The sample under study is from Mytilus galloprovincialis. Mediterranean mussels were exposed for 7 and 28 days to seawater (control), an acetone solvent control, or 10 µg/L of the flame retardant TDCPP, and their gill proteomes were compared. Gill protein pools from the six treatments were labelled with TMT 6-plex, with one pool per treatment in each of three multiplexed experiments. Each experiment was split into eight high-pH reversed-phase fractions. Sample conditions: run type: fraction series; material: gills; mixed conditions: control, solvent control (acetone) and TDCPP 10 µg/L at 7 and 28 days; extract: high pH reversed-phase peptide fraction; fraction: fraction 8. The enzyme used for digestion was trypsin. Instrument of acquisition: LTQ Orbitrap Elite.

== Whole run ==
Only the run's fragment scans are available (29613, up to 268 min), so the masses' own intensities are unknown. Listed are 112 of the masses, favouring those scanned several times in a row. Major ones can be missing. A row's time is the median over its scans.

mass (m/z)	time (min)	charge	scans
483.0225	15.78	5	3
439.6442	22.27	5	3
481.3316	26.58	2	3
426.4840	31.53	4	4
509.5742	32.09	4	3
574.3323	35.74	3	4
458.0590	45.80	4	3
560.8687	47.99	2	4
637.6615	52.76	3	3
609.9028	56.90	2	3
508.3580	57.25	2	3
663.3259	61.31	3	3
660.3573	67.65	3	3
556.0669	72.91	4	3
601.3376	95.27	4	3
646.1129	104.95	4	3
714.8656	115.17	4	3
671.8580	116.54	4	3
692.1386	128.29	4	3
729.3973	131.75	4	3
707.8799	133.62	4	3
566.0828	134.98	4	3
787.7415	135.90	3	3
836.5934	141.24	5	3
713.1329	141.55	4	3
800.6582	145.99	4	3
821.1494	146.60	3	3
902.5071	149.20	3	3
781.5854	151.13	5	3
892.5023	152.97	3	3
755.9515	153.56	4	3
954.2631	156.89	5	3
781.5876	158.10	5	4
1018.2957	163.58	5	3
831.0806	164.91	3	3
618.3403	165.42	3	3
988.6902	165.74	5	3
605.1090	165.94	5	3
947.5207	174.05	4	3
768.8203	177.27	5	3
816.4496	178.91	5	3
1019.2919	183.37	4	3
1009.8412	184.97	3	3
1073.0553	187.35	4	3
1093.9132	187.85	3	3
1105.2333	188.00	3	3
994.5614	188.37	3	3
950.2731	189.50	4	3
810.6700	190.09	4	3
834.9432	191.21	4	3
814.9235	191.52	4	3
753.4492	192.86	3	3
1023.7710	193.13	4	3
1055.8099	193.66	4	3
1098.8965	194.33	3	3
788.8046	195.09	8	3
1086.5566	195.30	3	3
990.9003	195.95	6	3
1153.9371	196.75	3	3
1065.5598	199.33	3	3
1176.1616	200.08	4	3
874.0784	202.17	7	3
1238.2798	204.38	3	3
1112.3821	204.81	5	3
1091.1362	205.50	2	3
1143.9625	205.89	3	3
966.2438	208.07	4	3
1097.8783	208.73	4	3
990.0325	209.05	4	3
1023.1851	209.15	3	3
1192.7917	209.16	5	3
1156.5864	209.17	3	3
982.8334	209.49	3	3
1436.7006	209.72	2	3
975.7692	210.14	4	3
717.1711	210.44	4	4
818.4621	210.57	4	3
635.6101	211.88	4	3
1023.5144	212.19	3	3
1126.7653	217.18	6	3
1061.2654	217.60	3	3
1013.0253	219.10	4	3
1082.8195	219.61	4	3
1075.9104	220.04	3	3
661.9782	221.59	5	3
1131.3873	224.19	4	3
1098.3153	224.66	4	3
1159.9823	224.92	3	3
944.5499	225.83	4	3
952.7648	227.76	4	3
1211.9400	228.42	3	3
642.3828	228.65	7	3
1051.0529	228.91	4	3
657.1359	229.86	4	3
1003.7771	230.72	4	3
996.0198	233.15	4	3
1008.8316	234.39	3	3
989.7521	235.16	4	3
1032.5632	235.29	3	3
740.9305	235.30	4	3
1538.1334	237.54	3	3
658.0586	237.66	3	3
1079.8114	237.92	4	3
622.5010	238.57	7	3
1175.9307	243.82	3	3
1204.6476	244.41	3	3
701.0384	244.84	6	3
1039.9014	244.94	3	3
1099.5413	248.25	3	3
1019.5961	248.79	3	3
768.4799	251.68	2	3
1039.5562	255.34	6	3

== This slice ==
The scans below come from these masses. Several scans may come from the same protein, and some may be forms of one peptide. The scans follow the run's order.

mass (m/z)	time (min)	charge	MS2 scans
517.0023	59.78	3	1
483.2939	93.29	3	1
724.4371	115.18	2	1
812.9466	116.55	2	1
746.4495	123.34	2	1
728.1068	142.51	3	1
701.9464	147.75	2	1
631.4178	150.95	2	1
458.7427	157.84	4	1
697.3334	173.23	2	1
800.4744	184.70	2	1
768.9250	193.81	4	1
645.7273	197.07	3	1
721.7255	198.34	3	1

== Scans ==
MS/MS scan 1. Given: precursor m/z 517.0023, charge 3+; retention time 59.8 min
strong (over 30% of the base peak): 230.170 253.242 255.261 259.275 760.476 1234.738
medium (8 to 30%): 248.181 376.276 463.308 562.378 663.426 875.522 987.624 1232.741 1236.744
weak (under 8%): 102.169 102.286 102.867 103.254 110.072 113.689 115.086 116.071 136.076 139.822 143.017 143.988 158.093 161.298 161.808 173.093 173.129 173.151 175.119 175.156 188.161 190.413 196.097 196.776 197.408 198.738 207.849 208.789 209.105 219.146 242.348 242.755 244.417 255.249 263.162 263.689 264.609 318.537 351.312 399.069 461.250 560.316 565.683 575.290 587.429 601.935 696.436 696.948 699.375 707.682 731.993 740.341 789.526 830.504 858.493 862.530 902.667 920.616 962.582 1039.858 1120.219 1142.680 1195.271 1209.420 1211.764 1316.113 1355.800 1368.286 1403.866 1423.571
Assignment: (tmt)-K(tmt)TTPTVSK(tmt) (almost certain)
Source protein: Histone H1/5 (MGAL_10B007301, A0A8B6ETA9)
Fragment assignments:
  230.170 whole tag
  376.276 y1
  463.308 y2
  562.378 y3
  587.429 b1
  663.426 y4
  760.476 y5
  789.526 b3
  962.582 y7
  987.624 b5

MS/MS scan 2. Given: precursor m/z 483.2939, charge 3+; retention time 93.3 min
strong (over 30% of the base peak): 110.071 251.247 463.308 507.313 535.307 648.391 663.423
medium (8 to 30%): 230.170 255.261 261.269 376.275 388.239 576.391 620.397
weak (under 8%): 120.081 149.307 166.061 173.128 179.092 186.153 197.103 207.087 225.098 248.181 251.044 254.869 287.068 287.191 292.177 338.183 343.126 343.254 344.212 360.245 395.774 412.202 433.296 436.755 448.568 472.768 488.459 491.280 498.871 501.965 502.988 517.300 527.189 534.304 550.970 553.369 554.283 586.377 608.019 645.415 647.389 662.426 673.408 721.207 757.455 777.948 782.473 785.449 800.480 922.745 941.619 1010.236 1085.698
Assignment: (tmt)-GTFIHSLSK(tmt) (almost certain)
Source protein: Uncharacterized protein (MGAL_10B034270, A0A8B6H837)
Fragment assignments:
  110.071 H immonium
  120.081 F immonium
  197.103 int(HS-CO)
  207.087 int(HS-H2O)
  225.098 int(HS)
  230.170 whole tag
  287.191 b1
  338.183 int(IHS)
  360.245 a2
  376.275 y1
  388.239 b2
  463.308 y2
  507.313 a3
  517.300 b3-H2O
  535.307 b3
  576.391 y3
  620.397 a4
  645.415 y4-H2O
  648.391 b4
  663.423 y4
  757.455 a5
  782.473 y5-H2O
  785.449 b5
  800.480 y5

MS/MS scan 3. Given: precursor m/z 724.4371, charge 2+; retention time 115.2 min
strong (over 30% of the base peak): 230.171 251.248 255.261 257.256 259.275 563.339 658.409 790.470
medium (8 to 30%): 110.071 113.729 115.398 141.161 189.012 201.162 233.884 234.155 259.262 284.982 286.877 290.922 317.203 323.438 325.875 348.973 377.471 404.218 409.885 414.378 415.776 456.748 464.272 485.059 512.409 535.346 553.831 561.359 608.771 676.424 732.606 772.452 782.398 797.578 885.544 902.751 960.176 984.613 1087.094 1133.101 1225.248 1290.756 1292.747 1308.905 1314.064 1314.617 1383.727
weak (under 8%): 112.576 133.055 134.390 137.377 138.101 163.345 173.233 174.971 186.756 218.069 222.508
Assignment: (tmt)-SFVLNPNAK(tmt) (almost certain)
Source protein: Ataxin-2 C-terminal domain-containing protein (MGAL_10B054916, A0A8B6FC12)
Fragment assignments:
  230.171 whole tag
  317.203 b1
  464.272 b2
  535.346 a3
  561.359 y3
  563.339 b3
  658.409 y4
  676.424 b4
  772.452 y5
  790.470 b5
  885.544 y6
  984.613 y7

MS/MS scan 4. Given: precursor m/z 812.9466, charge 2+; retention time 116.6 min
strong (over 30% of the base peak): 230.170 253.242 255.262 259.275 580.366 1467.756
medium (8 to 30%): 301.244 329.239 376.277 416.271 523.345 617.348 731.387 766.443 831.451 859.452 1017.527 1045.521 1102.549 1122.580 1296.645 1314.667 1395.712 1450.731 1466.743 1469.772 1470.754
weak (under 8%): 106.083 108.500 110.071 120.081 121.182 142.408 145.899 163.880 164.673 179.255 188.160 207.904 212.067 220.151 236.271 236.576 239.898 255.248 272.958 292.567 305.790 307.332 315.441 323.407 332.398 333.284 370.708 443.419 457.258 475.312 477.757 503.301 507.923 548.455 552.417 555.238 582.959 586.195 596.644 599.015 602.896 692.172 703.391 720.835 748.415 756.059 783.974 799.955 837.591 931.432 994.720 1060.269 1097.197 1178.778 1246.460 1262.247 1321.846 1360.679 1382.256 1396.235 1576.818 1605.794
Assignment: (tmt)-VSSNNQWGFK(tmt) (almost certain)
Source protein: Uncharacterized protein (MGAL_10B034270, A0A8B6H837)
Fragment assignments:
  120.081 F immonium
  230.170 whole tag
  301.244 a1
  329.239 b1
  376.277 y1
  416.271 b2
  475.312 a3
  503.301 b3
  523.345 y2
  580.366 y3
  617.348 b4
  703.391 a5
  731.387 b5
  766.443 y4
  831.451 a6
  859.452 b6
  1017.527 a7
  1045.521 b7
  1102.549 b8
  1122.580 y7
  1296.645 y9

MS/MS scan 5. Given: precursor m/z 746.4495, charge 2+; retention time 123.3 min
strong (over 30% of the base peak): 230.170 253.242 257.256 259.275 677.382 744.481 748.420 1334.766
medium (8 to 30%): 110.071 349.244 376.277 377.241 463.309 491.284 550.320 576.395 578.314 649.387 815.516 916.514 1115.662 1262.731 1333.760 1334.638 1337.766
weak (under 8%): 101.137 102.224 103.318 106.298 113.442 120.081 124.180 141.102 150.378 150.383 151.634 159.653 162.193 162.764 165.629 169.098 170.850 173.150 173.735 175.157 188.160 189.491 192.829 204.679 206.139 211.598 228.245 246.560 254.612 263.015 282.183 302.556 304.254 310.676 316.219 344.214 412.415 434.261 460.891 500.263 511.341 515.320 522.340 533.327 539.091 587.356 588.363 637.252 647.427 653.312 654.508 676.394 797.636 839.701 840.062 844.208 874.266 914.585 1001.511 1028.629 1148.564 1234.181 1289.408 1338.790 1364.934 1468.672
Assignment: (tmt)-FGGSVAPALSK(tmt) (almost certain)
Source protein: SAP domain-containing ribonucleoprotein (MGAL_10B071149, A0A8B6HJ30)
Fragment assignments:
  120.081 F immonium
  230.170 whole tag
  282.183 int(PAL)
  349.244 a1
  376.277 y1
  377.241 b1
  434.261 b2
  463.309 y2
  491.284 b3
  550.320 a4
  576.395 y3
  578.314 b4
  647.427 y4
  649.387 a5
  677.382 b5
  744.481 y5
  748.420 b6
  815.516 y6
  914.585 y7
  916.514 b8
  1115.662 y10

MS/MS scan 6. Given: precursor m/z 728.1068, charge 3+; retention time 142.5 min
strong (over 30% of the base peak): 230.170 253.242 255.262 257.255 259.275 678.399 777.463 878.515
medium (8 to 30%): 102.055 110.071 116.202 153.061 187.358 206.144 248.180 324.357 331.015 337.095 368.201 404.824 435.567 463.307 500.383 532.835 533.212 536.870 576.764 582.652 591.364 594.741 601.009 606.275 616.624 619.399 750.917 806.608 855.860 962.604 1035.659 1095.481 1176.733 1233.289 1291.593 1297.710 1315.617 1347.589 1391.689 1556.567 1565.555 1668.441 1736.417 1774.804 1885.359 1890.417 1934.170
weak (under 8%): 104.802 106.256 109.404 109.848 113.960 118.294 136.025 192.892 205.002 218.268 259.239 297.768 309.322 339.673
Assignment: (tmt)-K(tmt)IFDTIQTVSQSK(tmt) (almost certain)
Source protein: Caspase 7 (MGAL_10B044997, A0A8B6C1F6)
Fragment assignments:
  230.170 whole tag
  463.307 y2
  591.364 y3
  678.399 y4
  777.463 y5
  878.515 y6
  962.604 b4
  1176.733 b6

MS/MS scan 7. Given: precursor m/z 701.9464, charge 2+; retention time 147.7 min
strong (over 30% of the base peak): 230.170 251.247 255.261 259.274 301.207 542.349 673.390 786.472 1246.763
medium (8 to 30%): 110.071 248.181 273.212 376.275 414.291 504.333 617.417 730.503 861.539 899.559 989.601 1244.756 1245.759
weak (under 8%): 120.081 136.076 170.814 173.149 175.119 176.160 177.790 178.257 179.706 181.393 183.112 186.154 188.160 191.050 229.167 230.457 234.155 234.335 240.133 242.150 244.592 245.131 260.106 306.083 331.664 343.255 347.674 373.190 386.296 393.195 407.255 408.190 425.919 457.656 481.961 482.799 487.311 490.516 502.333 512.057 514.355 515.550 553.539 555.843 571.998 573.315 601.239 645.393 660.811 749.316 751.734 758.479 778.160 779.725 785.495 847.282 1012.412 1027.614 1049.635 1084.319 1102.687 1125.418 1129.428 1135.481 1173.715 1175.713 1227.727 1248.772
Assignment: (tmt)-ALQMLIQK(tmt) (almost certain)
Source protein: VWFA domain-containing protein (MGAL_10B053114, A0A8B6EJF4)
Fragment assignments:
  230.170 whole tag
  273.212 a1
  301.207 b1
  373.190 int(LQM)
  376.275 y1
  386.296 a2
  414.291 b2
  487.311 y2-NH3
  504.333 y2
  514.355 a3
  542.349 b3
  617.417 y3
  645.393 a4
  673.390 b4
  730.503 y4
  758.479 a5
  786.472 b5
  861.539 y5
  899.559 b6
  989.601 y6
  1027.614 b7
  1102.687 y7

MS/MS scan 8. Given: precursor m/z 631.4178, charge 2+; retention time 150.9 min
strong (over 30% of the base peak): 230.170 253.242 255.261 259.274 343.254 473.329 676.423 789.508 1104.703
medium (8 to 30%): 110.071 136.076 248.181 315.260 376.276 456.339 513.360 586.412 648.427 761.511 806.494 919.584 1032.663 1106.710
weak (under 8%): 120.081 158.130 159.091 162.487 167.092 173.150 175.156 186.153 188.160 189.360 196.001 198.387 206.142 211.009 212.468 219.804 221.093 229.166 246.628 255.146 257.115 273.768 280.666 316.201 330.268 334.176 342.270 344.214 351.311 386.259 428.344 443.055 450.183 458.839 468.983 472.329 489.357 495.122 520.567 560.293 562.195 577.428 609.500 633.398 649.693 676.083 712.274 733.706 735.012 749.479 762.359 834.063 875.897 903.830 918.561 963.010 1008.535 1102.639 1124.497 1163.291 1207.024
Assignment: (tmt)-LLGYLPK(tmt) (about even); or (tmt)-LLGYIPK(tmt) (about even)
Source protein: Beta'-coat protein (MGAL_10B047961, A0A8B6CNW7)
Fragment assignments, taking the likeliest candidate:
  136.076 Y immonium
  230.170 whole tag
  315.260 a1
  334.176 int(LGY)
  343.254 b1
  376.276 y1
  428.344 a2
  456.339 b2
  473.329 y2
  513.360 b3
  586.412 y3
  648.427 a4
  676.423 b4
  749.479 y4
  761.511 a5
  789.508 b5
  806.494 y5
  919.584 y6

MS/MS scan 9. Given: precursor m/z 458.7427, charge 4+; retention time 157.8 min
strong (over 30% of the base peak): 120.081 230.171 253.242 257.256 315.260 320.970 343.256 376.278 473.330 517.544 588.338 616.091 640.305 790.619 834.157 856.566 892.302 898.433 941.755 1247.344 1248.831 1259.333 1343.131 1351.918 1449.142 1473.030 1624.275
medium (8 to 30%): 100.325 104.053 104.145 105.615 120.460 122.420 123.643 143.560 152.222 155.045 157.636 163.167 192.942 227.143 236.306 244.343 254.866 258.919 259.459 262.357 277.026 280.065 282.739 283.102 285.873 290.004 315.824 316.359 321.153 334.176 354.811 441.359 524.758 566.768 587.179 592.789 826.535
Assignment: unknown

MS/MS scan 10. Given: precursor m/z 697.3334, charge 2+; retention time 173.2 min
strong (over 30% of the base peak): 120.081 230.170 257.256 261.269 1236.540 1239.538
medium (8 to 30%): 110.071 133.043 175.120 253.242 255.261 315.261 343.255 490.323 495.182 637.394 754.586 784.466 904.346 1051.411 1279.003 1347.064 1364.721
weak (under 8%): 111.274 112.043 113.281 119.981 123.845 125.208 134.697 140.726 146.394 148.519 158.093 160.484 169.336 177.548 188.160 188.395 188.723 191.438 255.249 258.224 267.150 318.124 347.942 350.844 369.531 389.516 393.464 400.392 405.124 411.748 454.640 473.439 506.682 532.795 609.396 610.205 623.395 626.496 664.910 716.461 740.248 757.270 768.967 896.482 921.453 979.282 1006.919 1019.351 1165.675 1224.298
Assignment: (tmt)-LFFFDC(cam)C(cam)R (almost certain)
Source protein: Caspase family p20 domain-containing protein (MGAL_10B021163, A0A8B6HAN7)
Fragment assignments:
  120.081 F immonium
  133.043 C(cam) immonium
  158.093 y1-NH3
  175.120 y1
  230.170 whole tag
  315.261 a1
  318.124 y2-NH3
  343.255 b1
  490.323 b2
  495.182 y3
  609.396 a3
  610.205 y4
  637.394 b3
  740.248 y5-NH3
  757.270 y5
  784.466 b4
  904.346 y6
  1051.411 y7

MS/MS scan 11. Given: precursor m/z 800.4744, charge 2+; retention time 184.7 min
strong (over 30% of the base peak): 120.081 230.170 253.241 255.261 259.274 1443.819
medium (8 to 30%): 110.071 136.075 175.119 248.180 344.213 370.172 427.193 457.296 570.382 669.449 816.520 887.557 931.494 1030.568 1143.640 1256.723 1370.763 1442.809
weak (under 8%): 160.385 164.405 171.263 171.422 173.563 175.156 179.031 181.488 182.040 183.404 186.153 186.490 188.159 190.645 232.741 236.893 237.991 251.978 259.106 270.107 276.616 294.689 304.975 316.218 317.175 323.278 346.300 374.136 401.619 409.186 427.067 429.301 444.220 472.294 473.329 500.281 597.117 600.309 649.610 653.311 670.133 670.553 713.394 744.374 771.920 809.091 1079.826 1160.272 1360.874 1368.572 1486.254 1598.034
Assignment: (tmt)-NIIVFAIGVGPDR (almost certain)
Source protein: VWFA domain-containing protein (MGAL_10B053114, A0A8B6EJF4)
Fragment assignments:
  120.081 F immonium
  175.119 y1
  230.170 whole tag
  270.107 int(GPD)
  316.218 a1
  344.213 b1
  370.172 y3-NH3
  427.193 y4-NH3
  429.301 a2
  444.220 y4
  457.296 b2
  570.382 b3
  600.309 y6
  669.449 b4
  713.394 y7
  816.520 b5
  887.557 b6
  931.494 y9
  1030.568 y10

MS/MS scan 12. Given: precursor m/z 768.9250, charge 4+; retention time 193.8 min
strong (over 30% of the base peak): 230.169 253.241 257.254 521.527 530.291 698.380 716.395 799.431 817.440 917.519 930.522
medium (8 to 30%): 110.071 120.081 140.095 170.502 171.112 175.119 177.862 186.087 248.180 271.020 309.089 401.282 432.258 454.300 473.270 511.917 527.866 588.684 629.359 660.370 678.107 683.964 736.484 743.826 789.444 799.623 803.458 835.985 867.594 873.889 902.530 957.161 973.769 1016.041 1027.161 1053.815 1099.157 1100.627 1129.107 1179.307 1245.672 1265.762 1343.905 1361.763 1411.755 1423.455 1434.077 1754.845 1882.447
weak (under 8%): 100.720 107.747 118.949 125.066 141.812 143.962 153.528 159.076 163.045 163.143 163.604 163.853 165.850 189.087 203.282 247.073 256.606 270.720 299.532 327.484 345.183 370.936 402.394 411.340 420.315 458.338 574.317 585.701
Assignment: (tmt)-GWGVSTIIGVAGGGQEISTRPFQLVTGR (highly likely)
Source protein: S-(hydroxymethyl)glutathione dehydrogenase (MGAL_10B056466, A0A8B6GYI0)
Fragment assignments:
  120.081 F immonium
  159.076 int(TG)
  171.112 int(IG)
  175.119 y1
  186.087 int(GQ)
  189.087 int(ST)
  230.169 whole tag
  432.258 y4
  473.270 b2
  530.291 b3
  629.359 b4
  698.380 b5-H2O
  716.395 b5
  789.444 a6
  799.431 b6-H2O
  817.440 b6
  902.530 a7
  917.519 y8
  930.522 b7
  1100.627 b9

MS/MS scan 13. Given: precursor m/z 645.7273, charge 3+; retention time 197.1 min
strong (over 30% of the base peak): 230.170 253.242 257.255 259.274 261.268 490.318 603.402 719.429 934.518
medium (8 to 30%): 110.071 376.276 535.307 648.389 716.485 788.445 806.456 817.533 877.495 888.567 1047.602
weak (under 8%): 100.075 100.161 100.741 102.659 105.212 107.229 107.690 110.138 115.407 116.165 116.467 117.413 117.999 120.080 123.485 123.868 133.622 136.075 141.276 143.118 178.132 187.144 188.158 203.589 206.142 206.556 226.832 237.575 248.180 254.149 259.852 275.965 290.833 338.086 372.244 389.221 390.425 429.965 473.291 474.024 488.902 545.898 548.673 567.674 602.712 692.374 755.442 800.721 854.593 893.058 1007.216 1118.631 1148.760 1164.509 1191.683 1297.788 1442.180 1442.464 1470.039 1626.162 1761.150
Assignment: (tmt)-AAYLASAGIATLLNK(tmt) (almost certain)
Source protein: Phosphotransferase (MGAL_10B064361, A0A8B6EG96)
Fragment assignments:
  136.075 Y immonium
  230.170 whole tag
  372.244 b2
  376.276 y1
  473.291 y2-NH3
  490.318 y2
  535.307 b3
  603.402 y3
  648.389 b4
  716.485 y4
  719.429 b5
  788.445 b6-H2O
  806.456 b6
  817.533 y5
  877.495 b7
  888.567 y6
  934.518 b8
  1047.602 b9
  1118.631 b10

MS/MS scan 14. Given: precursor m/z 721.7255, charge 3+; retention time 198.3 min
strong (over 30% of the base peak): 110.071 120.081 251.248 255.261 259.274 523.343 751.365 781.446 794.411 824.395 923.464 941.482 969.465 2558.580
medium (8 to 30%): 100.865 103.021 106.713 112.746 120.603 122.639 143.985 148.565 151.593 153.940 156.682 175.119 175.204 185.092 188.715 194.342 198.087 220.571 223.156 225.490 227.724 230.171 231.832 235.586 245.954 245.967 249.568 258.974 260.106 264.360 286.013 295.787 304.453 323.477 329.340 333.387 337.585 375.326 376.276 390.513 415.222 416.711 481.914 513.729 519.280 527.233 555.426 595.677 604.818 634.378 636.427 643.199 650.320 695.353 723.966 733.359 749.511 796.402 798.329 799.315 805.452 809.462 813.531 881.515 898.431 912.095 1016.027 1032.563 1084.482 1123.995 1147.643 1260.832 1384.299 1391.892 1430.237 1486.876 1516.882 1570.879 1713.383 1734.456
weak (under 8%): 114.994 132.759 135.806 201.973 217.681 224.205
Assignment: (tmt)-TGMMTFATNTELLFK(tmt) (almost certain)
Source protein: VWFA domain-containing protein (MGAL_10B053114, A0A8B6EJF4)
Fragment assignments:
  120.081 F immonium
  230.171 whole tag
  376.276 y1
  519.280 b3
  523.343 y2
  636.427 y3
  650.320 b4
  733.359 b5-H2O
  749.511 y4
  751.365 b5
  898.431 b6
  941.482 a7
  969.465 b7

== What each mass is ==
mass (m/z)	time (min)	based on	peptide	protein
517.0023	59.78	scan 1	(tmt)-K(tmt)TTPTVSK(tmt)	Histone H1/5 (A0A8B6ETA9)
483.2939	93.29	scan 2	(tmt)-GTFIHSLSK(tmt)	Uncharacterized protein (A0A8B6H837)
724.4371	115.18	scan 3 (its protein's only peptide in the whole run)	(tmt)-SFVLNPNAK(tmt)	Ataxin-2 C-terminal domain-containing protein (A0A8B6FC12) (rests on one peptide)
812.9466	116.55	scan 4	(tmt)-VSSNNQWGFK(tmt)	Uncharacterized protein (A0A8B6H837)
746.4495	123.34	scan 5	(tmt)-FGGSVAPALSK(tmt)	SAP domain-containing ribonucleoprotein (A0A8B6HJ30)
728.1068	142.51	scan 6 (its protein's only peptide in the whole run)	(tmt)-K(tmt)IFDTIQTVSQSK(tmt)	Caspase 7 (A0A8B6C1F6) (rests on one peptide)
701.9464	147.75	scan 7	(tmt)-ALQMLIQK(tmt)	VWFA domain-containing protein (A0A8B6EJF4)
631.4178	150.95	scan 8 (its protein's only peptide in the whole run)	(tmt)-LLGYLPK(tmt) (I or L uncertain)	Beta'-coat protein (A0A8B6CNW7) (rests on one peptide)
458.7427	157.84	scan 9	unlabelled	-
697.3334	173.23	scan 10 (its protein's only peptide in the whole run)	(tmt)-LFFFDC(cam)C(cam)R	Caspase family p20 domain-containing protein (A0A8B6HAN7) (rests on one peptide)
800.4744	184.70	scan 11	(tmt)-NIIVFAIGVGPDR	VWFA domain-containing protein (A0A8B6EJF4)
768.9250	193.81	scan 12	(tmt)-GWGVSTIIGVAGGGQEISTRPFQLVTGR	S-(hydroxymethyl)glutathione dehydrogenase (A0A8B6GYI0)
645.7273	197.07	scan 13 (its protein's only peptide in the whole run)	(tmt)-AAYLASAGIATLLNK(tmt)	Phosphotransferase (A0A8B6EG96) (rests on one peptide)
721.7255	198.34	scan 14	(tmt)-TGMMTFATNTELLFK(tmt)	VWFA domain-containing protein (A0A8B6EJF4)

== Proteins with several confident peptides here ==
- Scans 2 and 4: 2 peptides of Uncharacterized protein (MGAL_10B034270, A0A8B6H837). These scans cover residues 23-31 and 77-86 of its 109 residues.
- Scans 7, 11 and 14: 3 peptides of VWFA domain-containing protein (MGAL_10B053114, A0A8B6EJF4). These scans cover residues 61-75, 158-170 and 318-325 of its 432 residues.